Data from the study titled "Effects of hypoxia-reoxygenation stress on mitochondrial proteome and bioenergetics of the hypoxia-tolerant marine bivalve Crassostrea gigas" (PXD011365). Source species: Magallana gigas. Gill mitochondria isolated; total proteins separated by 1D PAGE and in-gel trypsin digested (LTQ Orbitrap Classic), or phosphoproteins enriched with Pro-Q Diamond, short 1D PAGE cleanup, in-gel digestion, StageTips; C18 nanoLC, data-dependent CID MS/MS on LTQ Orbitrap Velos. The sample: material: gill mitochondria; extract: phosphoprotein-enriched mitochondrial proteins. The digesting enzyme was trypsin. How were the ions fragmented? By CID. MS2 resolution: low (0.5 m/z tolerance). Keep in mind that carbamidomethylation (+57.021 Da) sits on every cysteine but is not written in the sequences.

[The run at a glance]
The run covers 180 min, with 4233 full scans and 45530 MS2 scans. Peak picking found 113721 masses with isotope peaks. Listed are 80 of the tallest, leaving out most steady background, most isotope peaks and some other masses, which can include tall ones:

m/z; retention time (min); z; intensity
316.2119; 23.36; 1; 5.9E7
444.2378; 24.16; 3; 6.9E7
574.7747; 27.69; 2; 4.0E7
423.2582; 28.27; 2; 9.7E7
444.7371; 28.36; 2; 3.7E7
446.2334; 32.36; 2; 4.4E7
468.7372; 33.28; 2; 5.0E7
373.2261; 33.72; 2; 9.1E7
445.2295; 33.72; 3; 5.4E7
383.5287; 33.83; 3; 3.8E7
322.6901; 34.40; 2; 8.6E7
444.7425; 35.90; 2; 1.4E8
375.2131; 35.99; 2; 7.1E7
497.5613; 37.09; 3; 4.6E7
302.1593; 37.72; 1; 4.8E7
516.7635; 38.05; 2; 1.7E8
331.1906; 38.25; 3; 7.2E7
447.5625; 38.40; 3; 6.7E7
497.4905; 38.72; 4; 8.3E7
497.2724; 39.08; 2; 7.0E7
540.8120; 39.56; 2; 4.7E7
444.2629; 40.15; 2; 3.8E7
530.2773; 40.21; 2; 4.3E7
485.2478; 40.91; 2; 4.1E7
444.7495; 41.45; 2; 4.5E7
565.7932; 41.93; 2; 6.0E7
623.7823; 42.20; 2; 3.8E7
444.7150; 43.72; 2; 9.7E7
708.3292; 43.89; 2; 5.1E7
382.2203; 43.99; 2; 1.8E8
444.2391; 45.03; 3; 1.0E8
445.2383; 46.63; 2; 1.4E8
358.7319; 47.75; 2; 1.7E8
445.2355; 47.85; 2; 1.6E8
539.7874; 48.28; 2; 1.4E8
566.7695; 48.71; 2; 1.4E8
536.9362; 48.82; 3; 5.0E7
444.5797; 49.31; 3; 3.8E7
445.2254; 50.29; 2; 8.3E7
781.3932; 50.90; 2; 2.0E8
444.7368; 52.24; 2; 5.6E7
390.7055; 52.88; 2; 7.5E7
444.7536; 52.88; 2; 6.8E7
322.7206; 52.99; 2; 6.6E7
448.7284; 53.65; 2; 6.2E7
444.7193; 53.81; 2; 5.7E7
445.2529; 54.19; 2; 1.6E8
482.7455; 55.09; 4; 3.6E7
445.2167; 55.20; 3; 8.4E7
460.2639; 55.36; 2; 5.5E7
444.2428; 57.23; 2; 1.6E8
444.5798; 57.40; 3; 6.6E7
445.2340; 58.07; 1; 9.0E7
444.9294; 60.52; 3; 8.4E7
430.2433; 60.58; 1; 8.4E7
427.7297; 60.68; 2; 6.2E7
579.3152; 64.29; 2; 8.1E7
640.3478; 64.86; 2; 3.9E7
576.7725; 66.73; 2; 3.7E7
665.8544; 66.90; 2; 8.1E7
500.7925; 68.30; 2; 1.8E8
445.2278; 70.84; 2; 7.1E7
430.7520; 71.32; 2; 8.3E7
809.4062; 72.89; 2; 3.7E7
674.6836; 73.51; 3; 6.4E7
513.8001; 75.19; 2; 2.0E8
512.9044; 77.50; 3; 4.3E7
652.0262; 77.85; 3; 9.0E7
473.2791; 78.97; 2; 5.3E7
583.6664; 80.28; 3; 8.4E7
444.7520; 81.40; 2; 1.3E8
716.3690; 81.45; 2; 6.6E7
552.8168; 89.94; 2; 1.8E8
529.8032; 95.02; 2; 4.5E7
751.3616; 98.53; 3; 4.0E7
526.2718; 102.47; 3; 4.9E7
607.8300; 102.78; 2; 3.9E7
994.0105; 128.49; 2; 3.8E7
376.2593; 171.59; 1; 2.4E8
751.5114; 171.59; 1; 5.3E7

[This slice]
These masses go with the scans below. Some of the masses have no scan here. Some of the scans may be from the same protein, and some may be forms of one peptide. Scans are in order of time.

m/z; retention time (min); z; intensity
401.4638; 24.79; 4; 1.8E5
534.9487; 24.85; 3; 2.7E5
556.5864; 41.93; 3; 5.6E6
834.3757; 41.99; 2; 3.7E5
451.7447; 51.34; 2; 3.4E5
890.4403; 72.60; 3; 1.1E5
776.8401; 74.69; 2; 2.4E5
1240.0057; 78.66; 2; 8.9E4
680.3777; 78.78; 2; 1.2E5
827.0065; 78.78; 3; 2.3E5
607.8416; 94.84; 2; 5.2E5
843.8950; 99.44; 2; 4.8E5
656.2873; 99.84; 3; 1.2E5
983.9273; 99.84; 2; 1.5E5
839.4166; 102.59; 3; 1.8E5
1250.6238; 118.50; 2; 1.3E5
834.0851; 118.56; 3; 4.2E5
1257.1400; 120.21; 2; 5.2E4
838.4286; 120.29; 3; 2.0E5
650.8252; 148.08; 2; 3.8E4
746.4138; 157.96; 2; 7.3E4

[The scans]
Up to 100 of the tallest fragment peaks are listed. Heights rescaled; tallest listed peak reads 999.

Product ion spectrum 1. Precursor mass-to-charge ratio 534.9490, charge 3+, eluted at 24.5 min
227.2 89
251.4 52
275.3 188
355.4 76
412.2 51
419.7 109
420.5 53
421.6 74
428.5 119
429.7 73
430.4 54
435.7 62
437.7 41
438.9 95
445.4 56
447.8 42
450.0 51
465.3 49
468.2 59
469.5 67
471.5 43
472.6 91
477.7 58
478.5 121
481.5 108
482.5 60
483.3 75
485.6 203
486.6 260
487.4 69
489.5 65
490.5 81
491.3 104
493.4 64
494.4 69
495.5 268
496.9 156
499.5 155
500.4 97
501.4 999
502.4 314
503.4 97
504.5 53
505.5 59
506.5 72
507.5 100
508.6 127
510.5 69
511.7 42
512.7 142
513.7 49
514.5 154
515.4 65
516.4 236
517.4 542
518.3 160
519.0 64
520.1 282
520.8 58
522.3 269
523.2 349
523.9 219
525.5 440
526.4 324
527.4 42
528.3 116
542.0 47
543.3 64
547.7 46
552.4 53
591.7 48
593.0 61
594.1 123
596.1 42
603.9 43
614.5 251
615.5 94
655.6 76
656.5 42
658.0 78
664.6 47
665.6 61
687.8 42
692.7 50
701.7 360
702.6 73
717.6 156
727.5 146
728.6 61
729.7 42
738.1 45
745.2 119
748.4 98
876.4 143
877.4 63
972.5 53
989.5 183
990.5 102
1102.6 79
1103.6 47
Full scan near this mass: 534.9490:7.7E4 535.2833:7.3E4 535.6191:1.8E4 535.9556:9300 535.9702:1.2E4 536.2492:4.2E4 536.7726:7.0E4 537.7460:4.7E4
Annotated peaks:
  275.3 y2 +KK
  501.4 y4 +PE
  614.5 y5 +I
  727.5 y6 +L
  428.5 y7 2+ +Q
  594.1 y10 2+ +DTD
  658.0 y11 2+ +K
  701.7 y12 2+ +S
  745.2 y13 2+ +S
  748.4 b7
  876.4 b8 +Q
  438.9 b8 2+
  989.5 b9 +L
  495.5 b9 2+
  1102.6 b10 +I
  483.3 y4-H2O
  502.4 y4 isotope
  615.5 y5 isotope
  728.6 y6 isotope
  877.4 b8 isotope
  990.5 b9 isotope
  1103.6 b10 isotope
ID: NSSKDTDQLIPEKK (0.99)
Source protein: protein-tyrosine-phosphatase (CGI_10025668, K1RCK0, Magallana gigas)

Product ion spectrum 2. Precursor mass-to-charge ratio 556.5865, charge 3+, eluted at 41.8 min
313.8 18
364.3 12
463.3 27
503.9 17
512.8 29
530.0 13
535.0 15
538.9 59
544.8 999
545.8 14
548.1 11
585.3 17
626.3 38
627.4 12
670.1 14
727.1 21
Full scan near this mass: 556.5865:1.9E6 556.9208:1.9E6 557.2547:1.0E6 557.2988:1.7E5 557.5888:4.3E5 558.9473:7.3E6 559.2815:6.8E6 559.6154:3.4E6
Annotated peaks:
  463.3 y3 +QCR
  626.3 y4 +Y
  512.8 b10-H2O 2+
  627.4 y4 isotope
ID: ESLDRPDAGTYQCR (0.90)
Source protein: Ig-like domain-containing protein (A0A8W8HRY9, Magallana gigas)

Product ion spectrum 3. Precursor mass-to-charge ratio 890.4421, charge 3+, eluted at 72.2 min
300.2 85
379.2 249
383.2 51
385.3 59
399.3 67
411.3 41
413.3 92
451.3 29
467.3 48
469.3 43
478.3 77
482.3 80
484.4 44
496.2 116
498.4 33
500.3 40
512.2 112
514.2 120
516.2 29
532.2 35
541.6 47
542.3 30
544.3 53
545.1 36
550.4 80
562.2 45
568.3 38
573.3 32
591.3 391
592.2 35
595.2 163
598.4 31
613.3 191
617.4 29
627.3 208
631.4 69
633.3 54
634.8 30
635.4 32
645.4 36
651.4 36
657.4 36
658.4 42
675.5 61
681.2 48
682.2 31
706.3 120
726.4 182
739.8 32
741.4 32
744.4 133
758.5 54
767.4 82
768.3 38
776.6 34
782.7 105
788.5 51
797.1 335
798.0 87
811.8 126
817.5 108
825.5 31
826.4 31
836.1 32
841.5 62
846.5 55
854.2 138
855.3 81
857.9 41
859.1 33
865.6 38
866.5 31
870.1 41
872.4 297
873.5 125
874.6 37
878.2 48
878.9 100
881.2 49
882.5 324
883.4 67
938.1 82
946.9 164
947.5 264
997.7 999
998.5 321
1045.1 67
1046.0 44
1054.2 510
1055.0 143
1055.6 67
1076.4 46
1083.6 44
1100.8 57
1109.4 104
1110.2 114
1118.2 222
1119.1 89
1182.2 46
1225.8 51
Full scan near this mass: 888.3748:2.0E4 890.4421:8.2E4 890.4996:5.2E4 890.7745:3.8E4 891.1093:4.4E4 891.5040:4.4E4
Annotated peaks: nothing assigned
ID: no confident match

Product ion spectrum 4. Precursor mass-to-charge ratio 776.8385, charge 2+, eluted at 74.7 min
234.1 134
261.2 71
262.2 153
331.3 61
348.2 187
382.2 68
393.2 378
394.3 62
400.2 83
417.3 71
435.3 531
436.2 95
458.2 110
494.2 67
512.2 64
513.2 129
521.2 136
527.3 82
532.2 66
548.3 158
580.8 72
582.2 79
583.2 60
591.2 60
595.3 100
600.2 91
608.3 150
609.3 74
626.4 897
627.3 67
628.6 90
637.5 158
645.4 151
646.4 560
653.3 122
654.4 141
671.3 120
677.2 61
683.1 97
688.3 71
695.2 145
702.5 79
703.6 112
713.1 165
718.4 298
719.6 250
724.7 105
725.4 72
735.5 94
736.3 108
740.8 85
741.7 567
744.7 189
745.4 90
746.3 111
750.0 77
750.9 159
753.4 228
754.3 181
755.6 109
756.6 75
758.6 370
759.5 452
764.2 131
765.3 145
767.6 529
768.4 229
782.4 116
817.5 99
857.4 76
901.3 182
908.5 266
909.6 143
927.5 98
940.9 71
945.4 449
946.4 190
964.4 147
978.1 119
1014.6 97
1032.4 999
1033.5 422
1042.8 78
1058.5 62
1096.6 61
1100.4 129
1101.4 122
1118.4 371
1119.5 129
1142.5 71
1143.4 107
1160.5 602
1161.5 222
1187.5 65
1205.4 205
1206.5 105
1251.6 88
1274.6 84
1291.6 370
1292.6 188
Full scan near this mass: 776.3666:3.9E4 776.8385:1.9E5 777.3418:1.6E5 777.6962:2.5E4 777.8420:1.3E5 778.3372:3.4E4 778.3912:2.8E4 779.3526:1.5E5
Annotated peaks:
  261.2 y2 +NK
  348.2 y3 +S
  435.3 y4 +S
  548.3 y5 +I
  695.2 y6 +M(ox)
  782.4 y7 +S
  945.4 y8 +Y
  1032.4 y9 +S
  1160.5 y10 +Q
  580.8 y10 2+
  1291.6 y11 +M
  646.4 y11 2+
  262.2 b2 +NF
  393.2 b3 +M
  521.2 b4 +Q
  608.3 b5 +S
  1118.4 b9
  1205.4 b10 +S
  331.3 y3-NH3
  417.3 y4-H2O
  765.3 y7-NH3
  1142.5 y10-H2O
  591.2 b5-NH3
  753.4 b6-H2O
  1100.4 b9-H2O
  1187.5 b10-H2O
  234.1 a2
  767.6 parent-H2O 2+
  394.3 b3 isotope
  436.2 y4 isotope
  609.3 b5 isotope
  946.4 y8 isotope
  1033.5 y9 isotope
  1119.5 b9 isotope
  1161.5 y10 isotope
  1206.5 b10 isotope
ID: NFMQSYSM(ox)ISSNK (0.99)
Source protein: Ig-like domain-containing protein (A0A8W8HRY9, Magallana gigas)

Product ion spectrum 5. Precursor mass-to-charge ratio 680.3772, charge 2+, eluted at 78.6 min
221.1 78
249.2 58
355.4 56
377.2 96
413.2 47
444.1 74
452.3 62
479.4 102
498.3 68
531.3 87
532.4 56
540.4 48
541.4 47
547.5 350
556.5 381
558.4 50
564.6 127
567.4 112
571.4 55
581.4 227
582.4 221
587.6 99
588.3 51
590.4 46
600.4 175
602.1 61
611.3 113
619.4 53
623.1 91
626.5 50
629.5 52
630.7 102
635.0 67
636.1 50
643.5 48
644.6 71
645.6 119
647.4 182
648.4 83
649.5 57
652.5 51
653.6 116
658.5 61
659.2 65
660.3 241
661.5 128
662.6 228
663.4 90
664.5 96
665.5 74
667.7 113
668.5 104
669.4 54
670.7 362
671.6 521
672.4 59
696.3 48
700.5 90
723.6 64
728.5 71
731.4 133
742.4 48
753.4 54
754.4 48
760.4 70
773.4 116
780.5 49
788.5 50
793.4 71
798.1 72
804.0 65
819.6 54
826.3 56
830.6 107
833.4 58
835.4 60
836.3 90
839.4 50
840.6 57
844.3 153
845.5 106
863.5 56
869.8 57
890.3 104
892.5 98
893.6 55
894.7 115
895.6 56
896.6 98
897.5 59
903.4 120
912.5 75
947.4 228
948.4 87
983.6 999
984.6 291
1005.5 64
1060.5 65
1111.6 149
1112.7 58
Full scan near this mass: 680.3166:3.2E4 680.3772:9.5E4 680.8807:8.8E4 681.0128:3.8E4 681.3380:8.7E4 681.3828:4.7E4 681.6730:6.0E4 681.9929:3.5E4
Annotated peaks:
  531.3 y5
  660.3 y6 +E
  773.4 y7 +I
  983.6 y9 +PL
  1111.6 y10 +Q
  556.5 y10 2+
  249.2 b2 +TF
  377.2 b3 +Q
  700.5 b6 +PLI
  547.5 y10-H2O 2+
  221.1 a2
  671.6 parent-H2O 2+
  661.5 y6 isotope
  984.6 y9 isotope
  1112.7 y10 isotope
ID: TFQPLIESTPVK (0.98)
Source protein: Proteasome assembly chaperone 1 (CGI_10017278, K1RF91, Magallana gigas)

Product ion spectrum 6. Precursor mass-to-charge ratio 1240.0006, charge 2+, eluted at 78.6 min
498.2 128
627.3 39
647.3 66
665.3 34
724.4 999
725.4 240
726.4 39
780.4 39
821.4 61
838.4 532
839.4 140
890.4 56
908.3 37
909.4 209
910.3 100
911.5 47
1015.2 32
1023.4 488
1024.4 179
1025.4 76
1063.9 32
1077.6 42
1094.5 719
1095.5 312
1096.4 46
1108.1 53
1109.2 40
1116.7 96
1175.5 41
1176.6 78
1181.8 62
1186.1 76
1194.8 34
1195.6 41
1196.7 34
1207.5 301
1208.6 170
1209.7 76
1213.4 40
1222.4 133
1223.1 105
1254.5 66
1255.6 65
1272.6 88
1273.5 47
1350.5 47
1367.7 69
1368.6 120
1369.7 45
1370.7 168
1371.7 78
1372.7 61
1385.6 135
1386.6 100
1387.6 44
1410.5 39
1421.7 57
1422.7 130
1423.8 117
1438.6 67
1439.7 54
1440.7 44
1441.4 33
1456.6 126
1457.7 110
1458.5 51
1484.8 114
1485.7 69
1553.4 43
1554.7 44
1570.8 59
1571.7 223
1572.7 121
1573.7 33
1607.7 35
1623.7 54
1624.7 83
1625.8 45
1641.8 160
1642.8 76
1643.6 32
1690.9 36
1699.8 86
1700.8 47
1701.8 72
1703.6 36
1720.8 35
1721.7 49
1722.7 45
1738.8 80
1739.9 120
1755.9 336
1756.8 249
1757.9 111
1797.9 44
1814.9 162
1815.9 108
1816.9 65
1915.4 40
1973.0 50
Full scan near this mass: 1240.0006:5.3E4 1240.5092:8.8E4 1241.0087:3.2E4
Annotated peaks:
  498.2 y3 +CYR
  627.3 y4 +E
  724.4 y5 +P
  838.4 y6 +N
  909.4 y7 +A
  1023.4 y8 +N
  1094.5 y9 +A
  1207.5 y10 +I
  1370.7 y11 +Y
  1484.8 y12 +N
  1571.7 y13 +S
  1699.8 y14 +Q
  1814.9 y15 +D
  1116.7 y19 2+
  665.3 b6
  780.4 b7 +D
  908.3 b8 +Q
  1272.6 b11 +SNY
  1385.6 b12 +I
  1456.6 b13 +A
  1570.8 b14 +N
  1641.8 b15 +A
  1755.9 b16 +N
  821.4 y6-NH3
  1554.7 y13-NH3
  647.3 b6-H2O
  890.4 b8-H2O
  1254.5 b11-H2O
  1367.7 b12-H2O
  1368.6 b12-NH3
  1438.6 b13-H2O
  1623.7 b15-H2O
  1624.7 b15-NH3
  1738.8 b16-NH3
  725.4 y5 isotope
  839.4 y6 isotope
  910.3 y7 isotope
  1024.4 y8 isotope
  1095.5 y9 isotope
  1208.6 y10 isotope
  1273.5 b11 isotope
  1369.7 b12-NH3 isotope
  1371.7 y11 isotope
  1386.6 b12 isotope
  1457.7 b13 isotope
  1485.7 y12 isotope
  1572.7 y13 isotope
  1625.8 b15-NH3 isotope
  1642.8 b15 isotope
  1700.8 y14 isotope
  1756.8 b16 isotope
  1815.9 y15 isotope
ID: SCCTGVDQSNYIANANPECYR (0.90)
Source protein: Tetraspanin (A0A8W8L2I5, Magallana gigas)

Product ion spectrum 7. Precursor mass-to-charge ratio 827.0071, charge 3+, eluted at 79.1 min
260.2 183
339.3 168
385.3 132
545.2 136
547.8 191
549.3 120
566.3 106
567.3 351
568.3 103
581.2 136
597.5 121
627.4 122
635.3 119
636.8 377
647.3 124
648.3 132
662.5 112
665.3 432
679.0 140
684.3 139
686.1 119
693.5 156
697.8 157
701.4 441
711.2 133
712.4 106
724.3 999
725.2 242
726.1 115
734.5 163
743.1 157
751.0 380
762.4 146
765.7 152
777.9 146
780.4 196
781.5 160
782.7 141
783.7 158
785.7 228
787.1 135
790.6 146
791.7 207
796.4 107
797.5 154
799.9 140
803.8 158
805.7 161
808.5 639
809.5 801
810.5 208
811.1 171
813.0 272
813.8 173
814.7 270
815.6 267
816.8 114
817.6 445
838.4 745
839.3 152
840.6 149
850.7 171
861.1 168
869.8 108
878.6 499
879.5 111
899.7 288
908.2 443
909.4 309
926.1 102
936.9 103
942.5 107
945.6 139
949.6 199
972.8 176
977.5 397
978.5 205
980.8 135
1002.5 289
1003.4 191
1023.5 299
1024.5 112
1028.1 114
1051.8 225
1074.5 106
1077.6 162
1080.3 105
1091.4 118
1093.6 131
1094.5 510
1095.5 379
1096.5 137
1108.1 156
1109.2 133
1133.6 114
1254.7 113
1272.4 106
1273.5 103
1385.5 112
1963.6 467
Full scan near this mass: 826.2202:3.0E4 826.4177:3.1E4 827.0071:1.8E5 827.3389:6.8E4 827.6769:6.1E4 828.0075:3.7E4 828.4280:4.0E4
The same neutral mass as scan 6, in a different charge state and at about the same time. Shared peaks include that scan's b7, b11, b12, y4, y5, y6, y8 and y9.
Annotated peaks:
  627.4 y4
  724.3 y5 +P
  838.4 y6 +N
  1023.5 y8 +NA
  1094.5 y9 +A
  547.8 y9 2+
  686.1 y11 2+ +YI
  743.1 y12 2+ +N
  850.7 y14 2+ +QS
  566.3 b5
  665.3 b6 +V
  780.4 b7 +D
  1272.4 b11
  636.8 b11 2+
  1385.5 b12 +I
  693.5 b12 2+
  878.6 b16 2+
  647.3 b6-H2O
  1091.4 b10-H2O
  684.3 b12-H2O 2+
  908.2 y15 2+ or b8
  725.2 y5 isotope
  839.3 y6 isotope
  1024.5 y8 isotope
  1095.5 y9 isotope
  1273.5 b11 isotope
ID: SCCTGVDQSNYIANANPECYR (0.99)
Source protein: Tetraspanin (A0A8W8L2I5, Magallana gigas)

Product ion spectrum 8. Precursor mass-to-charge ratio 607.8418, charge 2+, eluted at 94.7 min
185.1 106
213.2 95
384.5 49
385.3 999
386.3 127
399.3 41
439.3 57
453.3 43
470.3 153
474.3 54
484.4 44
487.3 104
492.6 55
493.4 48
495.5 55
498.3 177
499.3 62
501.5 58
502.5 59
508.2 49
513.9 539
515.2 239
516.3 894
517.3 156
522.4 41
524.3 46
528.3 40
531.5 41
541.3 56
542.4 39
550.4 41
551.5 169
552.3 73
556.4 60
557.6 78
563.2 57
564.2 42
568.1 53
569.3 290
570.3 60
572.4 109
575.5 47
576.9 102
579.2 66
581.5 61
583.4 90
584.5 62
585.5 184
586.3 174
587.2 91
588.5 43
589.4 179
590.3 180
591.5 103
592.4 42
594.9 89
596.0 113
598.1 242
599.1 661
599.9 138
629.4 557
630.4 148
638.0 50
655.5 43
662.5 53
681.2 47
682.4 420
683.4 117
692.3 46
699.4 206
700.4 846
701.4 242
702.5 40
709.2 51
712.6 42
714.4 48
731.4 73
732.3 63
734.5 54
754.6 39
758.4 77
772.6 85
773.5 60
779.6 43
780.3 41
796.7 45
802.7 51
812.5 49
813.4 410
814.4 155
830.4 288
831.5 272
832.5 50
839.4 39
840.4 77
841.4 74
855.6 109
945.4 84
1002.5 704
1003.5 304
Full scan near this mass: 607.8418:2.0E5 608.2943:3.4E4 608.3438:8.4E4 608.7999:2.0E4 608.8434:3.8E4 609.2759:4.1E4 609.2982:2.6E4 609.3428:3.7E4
Annotated peaks:
  385.3 y3 +PLR
  516.3 y4 +M
  629.4 y5 +L
  700.4 y6 +A
  831.5 y7 +M
  945.4 y8 +N
  1002.5 y9 +G
  551.5 y10 2+ +V
  213.2 b2 +LV
  515.2 b5 +GNM
  699.4 b7 +AL
  830.4 b8 +M
  569.3 b6-NH3
  682.4 b7-NH3
  812.5 b8-H2O
  813.4 b8-NH3
  185.1 a2
  487.3 a5
  498.3 b5-NH3 or y4-H2O
  599.1 parent-H2O 2+
  386.3 y3 isotope
  517.3 y4 isotope
  570.3 b6-NH3 isotope
  630.4 y5 isotope
  701.4 y6 isotope
  832.5 y7 isotope
  1003.5 y9 isotope
ID: LVGNMALMPLR (0.99)
Source protein: Actin-related protein 2/3 complex subunit 3 (CGI_10024321, K1QPZ1, Magallana gigas)

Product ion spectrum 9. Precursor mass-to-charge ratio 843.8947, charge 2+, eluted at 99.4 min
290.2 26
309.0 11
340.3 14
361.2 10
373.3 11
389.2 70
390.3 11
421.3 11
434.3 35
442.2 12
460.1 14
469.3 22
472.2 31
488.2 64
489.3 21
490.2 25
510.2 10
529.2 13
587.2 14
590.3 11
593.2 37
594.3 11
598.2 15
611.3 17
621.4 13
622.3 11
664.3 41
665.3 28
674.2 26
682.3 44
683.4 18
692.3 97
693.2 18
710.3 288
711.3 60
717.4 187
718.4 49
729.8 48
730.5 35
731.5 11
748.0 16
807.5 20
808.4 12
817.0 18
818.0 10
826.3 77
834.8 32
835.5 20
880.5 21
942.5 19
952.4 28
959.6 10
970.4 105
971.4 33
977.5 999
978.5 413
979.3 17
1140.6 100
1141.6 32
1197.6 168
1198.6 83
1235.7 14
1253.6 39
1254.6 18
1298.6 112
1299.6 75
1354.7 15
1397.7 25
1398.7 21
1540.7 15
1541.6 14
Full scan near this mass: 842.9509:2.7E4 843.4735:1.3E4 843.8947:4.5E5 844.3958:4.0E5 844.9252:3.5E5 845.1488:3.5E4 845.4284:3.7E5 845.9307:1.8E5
Annotated peaks: nothing assigned
ID: unassigned

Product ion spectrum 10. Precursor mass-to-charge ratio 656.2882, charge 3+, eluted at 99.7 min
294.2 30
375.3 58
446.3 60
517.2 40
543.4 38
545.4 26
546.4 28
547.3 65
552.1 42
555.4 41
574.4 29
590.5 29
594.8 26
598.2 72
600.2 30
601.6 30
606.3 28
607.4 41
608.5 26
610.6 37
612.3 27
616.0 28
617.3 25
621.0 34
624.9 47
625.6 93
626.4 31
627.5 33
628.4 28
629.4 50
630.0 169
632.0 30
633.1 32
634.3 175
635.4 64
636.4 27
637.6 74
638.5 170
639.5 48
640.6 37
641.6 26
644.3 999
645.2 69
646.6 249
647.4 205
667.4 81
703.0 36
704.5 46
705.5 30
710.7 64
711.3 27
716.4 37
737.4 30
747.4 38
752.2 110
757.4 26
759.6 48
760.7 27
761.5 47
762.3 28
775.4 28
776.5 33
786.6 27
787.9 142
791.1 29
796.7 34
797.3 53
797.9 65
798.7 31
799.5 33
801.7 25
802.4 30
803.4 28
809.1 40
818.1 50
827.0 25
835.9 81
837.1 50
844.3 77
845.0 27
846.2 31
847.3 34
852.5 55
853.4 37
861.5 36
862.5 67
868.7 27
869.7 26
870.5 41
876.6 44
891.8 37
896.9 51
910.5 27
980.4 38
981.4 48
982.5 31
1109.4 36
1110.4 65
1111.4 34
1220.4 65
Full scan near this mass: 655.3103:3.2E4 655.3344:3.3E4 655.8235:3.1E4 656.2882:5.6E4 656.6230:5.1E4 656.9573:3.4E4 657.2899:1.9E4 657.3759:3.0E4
Annotated peaks:
  375.3 y3 +EAR
  446.3 y4 +A
  547.3 y5 +T
  634.3 y6 +S
  747.4 y7 +L
  517.2 b5
  716.4 b7 +QA
  847.3 b8 +M
  1220.4 b11 +DEE
  667.4 b12 2+ +L
  752.2 b14-H2O 2+
  787.9 b15-H2O 2+
  635.4 y6 isotope
ID: NEAAMQAMDEELSTAEAR (0.90)
Source protein: protein-tyrosine-phosphatase (CGI_10025668, K1RCK0, Magallana gigas)

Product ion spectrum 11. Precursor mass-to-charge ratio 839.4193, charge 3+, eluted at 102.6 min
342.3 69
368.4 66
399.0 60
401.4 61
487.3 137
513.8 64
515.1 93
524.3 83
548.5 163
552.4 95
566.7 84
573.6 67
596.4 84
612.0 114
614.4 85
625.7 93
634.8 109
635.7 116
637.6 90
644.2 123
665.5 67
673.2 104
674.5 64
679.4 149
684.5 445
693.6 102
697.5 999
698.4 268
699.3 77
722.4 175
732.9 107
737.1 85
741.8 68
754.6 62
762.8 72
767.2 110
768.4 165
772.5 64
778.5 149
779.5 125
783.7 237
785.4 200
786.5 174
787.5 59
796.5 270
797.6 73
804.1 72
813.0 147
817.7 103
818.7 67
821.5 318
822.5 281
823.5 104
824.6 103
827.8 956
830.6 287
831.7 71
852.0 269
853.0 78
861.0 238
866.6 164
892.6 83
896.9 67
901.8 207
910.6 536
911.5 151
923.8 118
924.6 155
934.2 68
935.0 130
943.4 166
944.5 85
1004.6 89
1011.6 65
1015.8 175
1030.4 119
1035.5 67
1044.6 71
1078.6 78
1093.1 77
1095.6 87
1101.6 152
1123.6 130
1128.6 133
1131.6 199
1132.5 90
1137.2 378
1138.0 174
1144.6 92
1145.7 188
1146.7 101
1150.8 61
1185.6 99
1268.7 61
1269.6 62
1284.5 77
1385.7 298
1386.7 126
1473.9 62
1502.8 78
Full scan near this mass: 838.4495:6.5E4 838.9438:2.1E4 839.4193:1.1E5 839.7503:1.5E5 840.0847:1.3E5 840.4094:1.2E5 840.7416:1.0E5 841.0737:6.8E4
Annotated peaks:
  487.3 y5
  697.5 y7 +PL
  796.5 y8 +V
  399.0 y8 2+
  1044.6 y10 +TM(ox)
  1131.6 y11 +S
  866.6 y17 2+
  923.8 y18 2+ +N
  401.4 b3 +LTW
  614.4 b6 +GGV
  785.4 b8 +GN
  1385.7 b14
  693.6 b14 2+
  737.1 b15 2+ +S
  861.0 b17 2+ +TM(ox)
  910.6 b18 2+ +V
  1015.8 b20 2+ +PL
  1101.6 b22 2+ +N(deam)G
  1137.2 b23 2+ +A
  679.4 y7-H2O
  768.4 b8-NH3
  1268.7 b13-H2O
  684.5 b14-H2O 2+
  852.0 b17-H2O 2+
  778.5 y8-H2O or b16-H2O 2+
  1185.6 b12 or b24 2+
  698.4 y7 isotope
  797.6 y8 isotope
  1132.5 y11 isotope
  1386.7 b14 isotope
ID: LTWGGVGNPSSETVSTM(ox)VPLN(deam)GAPK (0.95)
Source protein: Ig-like domain-containing protein (A0A8W8HRY9, Magallana gigas)

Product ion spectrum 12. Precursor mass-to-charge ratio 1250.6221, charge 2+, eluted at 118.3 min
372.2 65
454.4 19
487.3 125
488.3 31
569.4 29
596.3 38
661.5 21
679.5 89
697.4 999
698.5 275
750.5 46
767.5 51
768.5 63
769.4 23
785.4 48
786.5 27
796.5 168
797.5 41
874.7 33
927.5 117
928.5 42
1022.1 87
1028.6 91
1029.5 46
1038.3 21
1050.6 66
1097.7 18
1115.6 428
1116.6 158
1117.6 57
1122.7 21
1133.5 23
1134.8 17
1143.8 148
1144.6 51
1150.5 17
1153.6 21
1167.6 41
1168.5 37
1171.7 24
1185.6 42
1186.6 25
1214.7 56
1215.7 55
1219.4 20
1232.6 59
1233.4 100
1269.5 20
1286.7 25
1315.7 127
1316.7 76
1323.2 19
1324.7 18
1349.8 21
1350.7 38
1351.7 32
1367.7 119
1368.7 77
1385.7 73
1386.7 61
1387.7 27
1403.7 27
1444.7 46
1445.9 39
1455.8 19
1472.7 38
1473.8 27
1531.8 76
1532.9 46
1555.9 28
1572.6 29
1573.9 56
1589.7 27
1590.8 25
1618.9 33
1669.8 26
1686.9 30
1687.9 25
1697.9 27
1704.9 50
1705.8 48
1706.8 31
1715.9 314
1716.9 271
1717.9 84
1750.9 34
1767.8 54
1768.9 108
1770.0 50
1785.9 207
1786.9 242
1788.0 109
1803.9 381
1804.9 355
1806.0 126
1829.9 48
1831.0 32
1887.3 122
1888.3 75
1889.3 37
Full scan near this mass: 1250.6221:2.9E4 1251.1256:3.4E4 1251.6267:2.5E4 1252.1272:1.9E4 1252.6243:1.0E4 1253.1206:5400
Compared with scan 11, this peptide measures about 16.01 Da lighter. Shared peaks include scan 11's b8, b14, y7 and y8. Moved by the same mass: scan 11's y10 to 1028.6, y11 to 1115.6.
Annotated peaks:
  372.2 y4
  697.4 y7 +PLN(deam)
  796.5 y8 +V
  927.5 y9 +M
  1028.6 y10 +T
  1115.6 y11 +S
  1214.7 y12 +V
  1315.7 y13 +T
  1531.8 y15 +SE
  1618.9 y16 +S
  1715.9 y17 +P
  1829.9 y18 +N
  1022.1 y21 2+ +GVG
  1050.6 y22 2+ +G
  1143.8 y23 2+ +W
  785.4 b8
  1185.6 b12
  1286.7 b13 +T
  1385.7 b14 +V
  1472.7 b15 +S
  1573.9 b16 +T
  1704.9 b17 +M
  1803.9 b18 +V
  679.5 y7-H2O
  1097.7 y11-H2O
  1697.9 y17-H2O
  596.3 b6-H2O
  767.5 b8-H2O
  768.5 b8-NH3
  1167.6 b12-H2O
  1269.5 b13-NH3
  1367.7 b14-H2O
  1455.8 b15-NH3
  1686.9 b17-H2O
  1785.9 b18-H2O
  487.3 y5 or a5
  698.5 y7 isotope
  769.4 b8-NH3 isotope
  786.5 b8 isotope
  797.5 y8 isotope
  928.5 y9 isotope
  1029.5 y10 isotope
  1116.6 y11 isotope
  1186.6 b12 isotope
  1316.7 y13 isotope
  1386.7 b14 isotope
  1473.8 b15 isotope
  1532.9 y15 isotope
  1705.8 b17 isotope
  1716.9 y17 isotope
  1786.9 b18-H2O isotope
  1804.9 b18 isotope
  1831.0 y18 isotope
ID: LTWGGVGNPSSETVSTMVPLN(deam)GAPK (0.95)
Source protein: Ig-like domain-containing protein (A0A8W8HRY9, Magallana gigas)

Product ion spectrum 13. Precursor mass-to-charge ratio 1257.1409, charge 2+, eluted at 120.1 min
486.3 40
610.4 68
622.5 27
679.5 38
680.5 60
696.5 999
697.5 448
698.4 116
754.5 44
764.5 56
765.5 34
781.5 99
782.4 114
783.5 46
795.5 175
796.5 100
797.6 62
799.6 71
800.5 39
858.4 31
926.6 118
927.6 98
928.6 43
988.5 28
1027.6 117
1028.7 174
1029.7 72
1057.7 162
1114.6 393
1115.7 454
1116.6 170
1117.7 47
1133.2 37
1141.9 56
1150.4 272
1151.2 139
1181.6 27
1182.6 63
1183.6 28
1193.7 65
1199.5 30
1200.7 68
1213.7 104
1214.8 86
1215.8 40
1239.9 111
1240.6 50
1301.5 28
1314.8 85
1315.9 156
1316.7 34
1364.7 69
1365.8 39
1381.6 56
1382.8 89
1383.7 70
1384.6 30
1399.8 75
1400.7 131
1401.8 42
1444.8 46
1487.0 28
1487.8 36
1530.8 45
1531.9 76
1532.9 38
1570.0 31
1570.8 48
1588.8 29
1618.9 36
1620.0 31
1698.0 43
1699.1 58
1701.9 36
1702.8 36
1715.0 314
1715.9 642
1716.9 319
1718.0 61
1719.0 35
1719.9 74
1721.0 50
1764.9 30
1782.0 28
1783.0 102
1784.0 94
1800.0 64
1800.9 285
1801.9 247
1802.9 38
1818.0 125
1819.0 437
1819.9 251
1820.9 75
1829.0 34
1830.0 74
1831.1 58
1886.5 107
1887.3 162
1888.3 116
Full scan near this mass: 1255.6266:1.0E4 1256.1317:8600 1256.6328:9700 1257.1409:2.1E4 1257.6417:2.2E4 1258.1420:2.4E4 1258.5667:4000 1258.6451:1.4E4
Annotated peaks: nothing assigned
ID: no confident match

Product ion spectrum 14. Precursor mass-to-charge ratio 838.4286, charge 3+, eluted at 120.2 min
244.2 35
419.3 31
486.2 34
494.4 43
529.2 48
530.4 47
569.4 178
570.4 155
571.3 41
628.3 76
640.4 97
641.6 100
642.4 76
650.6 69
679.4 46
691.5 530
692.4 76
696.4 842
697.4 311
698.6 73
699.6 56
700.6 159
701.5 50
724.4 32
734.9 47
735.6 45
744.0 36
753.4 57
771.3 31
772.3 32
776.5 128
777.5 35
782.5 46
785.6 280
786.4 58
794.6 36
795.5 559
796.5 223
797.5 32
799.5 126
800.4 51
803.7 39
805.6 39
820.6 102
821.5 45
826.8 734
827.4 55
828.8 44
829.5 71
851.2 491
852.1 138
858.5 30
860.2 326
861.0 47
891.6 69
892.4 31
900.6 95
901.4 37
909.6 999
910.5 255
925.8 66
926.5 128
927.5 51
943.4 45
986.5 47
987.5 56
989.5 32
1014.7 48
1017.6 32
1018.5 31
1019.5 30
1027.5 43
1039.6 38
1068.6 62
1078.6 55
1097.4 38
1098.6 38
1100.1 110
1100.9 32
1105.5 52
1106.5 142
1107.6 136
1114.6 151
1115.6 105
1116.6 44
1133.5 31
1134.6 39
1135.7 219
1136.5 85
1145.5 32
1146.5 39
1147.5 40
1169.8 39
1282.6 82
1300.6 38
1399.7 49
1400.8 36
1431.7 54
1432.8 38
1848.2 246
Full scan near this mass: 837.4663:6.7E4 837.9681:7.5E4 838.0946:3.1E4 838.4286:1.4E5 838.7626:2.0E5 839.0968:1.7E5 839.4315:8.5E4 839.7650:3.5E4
Annotated peaks: nothing assigned
ID: unidentified

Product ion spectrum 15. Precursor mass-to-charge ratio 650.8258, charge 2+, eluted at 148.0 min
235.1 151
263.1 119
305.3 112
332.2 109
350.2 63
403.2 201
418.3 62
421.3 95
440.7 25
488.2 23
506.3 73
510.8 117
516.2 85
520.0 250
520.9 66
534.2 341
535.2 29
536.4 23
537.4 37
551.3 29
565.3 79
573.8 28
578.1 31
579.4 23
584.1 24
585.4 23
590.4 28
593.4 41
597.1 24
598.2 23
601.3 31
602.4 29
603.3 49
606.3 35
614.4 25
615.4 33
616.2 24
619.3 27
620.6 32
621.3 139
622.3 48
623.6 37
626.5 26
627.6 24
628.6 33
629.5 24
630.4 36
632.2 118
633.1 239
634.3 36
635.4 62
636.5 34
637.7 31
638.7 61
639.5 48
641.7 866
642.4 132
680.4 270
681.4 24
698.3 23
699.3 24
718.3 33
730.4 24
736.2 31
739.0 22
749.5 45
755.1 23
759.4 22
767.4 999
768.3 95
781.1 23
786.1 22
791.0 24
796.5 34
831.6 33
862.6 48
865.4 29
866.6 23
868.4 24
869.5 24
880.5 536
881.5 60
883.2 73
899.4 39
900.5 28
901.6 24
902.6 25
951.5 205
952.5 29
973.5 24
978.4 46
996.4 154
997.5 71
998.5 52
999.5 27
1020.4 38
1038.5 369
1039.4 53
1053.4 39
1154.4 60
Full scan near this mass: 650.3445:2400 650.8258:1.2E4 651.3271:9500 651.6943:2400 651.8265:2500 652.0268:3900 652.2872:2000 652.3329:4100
Annotated peaks:
  305.3 y3 +GTK
  418.3 y4 +L
  565.3 y5 +F
  680.4 y6 +D
  767.4 y7 +S
  880.5 y8 +L
  951.5 y9 +A
  1038.5 y10 +S
  520.0 y10 2+
  263.1 b2 +DF
  350.2 b3 +S
  421.3 b4 +A
  534.2 b5 +L
  621.3 b6 +S
  736.2 b7 +D
  883.2 b8 +F
  996.4 b9 +L
  1053.4 b10 +G
  1154.4 b11 +T
  510.8 y10-H2O 2+
  332.2 b3-H2O
  403.2 b4-H2O
  516.2 b5-H2O
  603.3 b6-H2O
  718.3 b7-H2O
  865.4 b8-H2O
  978.4 b9-H2O
  235.1 a2
  506.3 a5
  641.7 parent-H2O 2+
  535.2 b5 isotope
  622.3 b6 isotope
  681.4 y6 isotope
  768.3 y7 isotope
  881.5 y8 isotope
  952.5 y9 isotope
  997.5 b9 isotope
  1039.4 y10 isotope
ID: DFSALSDFLGTK (0.99)
Source protein: Failed axon connections-like protein (A0A8W8NC30, Magallana gigas)

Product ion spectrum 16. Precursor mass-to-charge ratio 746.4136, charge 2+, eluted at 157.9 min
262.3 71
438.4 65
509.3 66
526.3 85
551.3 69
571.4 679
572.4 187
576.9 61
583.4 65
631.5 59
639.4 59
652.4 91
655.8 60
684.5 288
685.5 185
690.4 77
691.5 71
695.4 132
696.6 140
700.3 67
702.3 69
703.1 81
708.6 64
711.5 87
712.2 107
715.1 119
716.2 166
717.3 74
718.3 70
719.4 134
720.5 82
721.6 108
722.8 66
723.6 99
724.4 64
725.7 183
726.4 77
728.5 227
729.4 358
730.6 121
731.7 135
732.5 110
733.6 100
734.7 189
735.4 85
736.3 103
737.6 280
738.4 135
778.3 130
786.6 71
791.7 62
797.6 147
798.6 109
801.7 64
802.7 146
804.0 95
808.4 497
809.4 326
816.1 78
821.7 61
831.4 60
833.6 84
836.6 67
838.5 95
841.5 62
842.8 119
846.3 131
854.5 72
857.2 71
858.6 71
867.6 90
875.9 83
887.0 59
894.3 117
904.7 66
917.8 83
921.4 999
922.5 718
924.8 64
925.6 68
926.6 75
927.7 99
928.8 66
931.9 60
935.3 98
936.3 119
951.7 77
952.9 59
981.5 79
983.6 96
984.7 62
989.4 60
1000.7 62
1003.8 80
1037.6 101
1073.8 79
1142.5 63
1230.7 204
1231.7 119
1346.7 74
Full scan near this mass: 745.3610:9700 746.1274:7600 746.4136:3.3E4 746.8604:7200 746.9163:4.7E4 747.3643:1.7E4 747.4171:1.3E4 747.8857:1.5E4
Annotated peaks:
  262.3 y2 +SR
  571.4 y5 +PVI
  684.5 y6 +L
  797.6 y7 +I
  926.6 y8 +E
  983.6 y9 +G
  639.4 y11 2+ +FF
  509.3 b4
  695.4 b6 +GE
  808.4 b7 +I
  921.4 b8 +L
  1230.7 b11 +PVI
  737.6 parent-H2O 2+
  572.4 y5 isotope
  809.4 b7 isotope
  922.5 b8 isotope
  984.7 y9 isotope
  1231.7 b11 isotope
ID: (ac)-ATFFGEILPVISR (0.99)
Source protein: Proteasome assembly chaperone 1 (CGI_10017278, K1RF91, Magallana gigas)

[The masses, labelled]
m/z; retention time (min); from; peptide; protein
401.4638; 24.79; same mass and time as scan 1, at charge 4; NSSKDTDQLIPEKK; protein-tyrosine-phosphatase (K1RCK0)
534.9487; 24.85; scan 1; NSSKDTDQLIPEKK; protein-tyrosine-phosphatase (K1RCK0)
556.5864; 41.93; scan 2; ESLDRPDAGTYQCR; Ig-like domain-containing protein (A0A8W8HRY9)
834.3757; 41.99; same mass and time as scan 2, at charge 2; ESLDRPDAGTYQCR; Ig-like domain-containing protein (A0A8W8HRY9)
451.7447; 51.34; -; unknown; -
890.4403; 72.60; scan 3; unknown; -
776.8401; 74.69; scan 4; NFMQSYSM(ox)ISSNK; Ig-like domain-containing protein (A0A8W8HRY9)
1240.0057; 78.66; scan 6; SCCTGVDQSNYIANANPECYR; Tetraspanin (A0A8W8L2I5)
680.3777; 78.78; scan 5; TFQPLIESTPVK; Proteasome assembly chaperone 1 (K1RF91)
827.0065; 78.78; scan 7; SCCTGVDQSNYIANANPECYR; Tetraspanin (A0A8W8L2I5)
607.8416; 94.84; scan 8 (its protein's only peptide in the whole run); LVGNMALMPLR; Actin-related protein 2/3 complex subunit 3 (K1QPZ1) (rests on one peptide)
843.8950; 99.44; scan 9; unknown; -
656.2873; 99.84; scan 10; NEAAMQAMDEELSTAEAR; protein-tyrosine-phosphatase (K1RCK0)
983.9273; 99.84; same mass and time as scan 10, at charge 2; NEAAMQAMDEELSTAEAR; protein-tyrosine-phosphatase (K1RCK0)
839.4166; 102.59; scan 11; LTWGGVGNPSSETVSTM(ox)VPLN(deam)GAPK; Ig-like domain-containing protein (A0A8W8HRY9)
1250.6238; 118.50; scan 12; LTWGGVGNPSSETVSTMVPLN(deam)GAPK; Ig-like domain-containing protein (A0A8W8HRY9)
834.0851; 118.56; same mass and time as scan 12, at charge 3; LTWGGVGNPSSETVSTMVPLN(deam)GAPK; Ig-like domain-containing protein (A0A8W8HRY9)
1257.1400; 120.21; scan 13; unknown; -
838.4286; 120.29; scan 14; unknown; -
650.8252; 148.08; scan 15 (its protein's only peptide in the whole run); DFSALSDFLGTK; Failed axon connections-like protein (A0A8W8NC30) (rests on one peptide)
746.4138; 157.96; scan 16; (ac)-ATFFGEILPVISR; Proteasome assembly chaperone 1 (K1RF91)

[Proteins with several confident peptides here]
- Scans 1 and 10: 2 peptides of protein-tyrosine-phosphatase (CGI_10025668, K1RCK0, Magallana gigas). These scans cover residues 27-44 and 358-371 of its 443 residues.
- Scans 2, 4, 11 and 12: 3 peptides of Ig-like domain-containing protein (A0A8W8HRY9, Magallana gigas). These scans cover residues 236-248, 256-269 and 364-388 of its 544 residues.
- Scans 5 and 16: 2 peptides of Proteasome assembly chaperone 1 (CGI_10017278, K1RF91, Magallana gigas). These scans cover residues 2-14 and 234-245 of its 273 residues.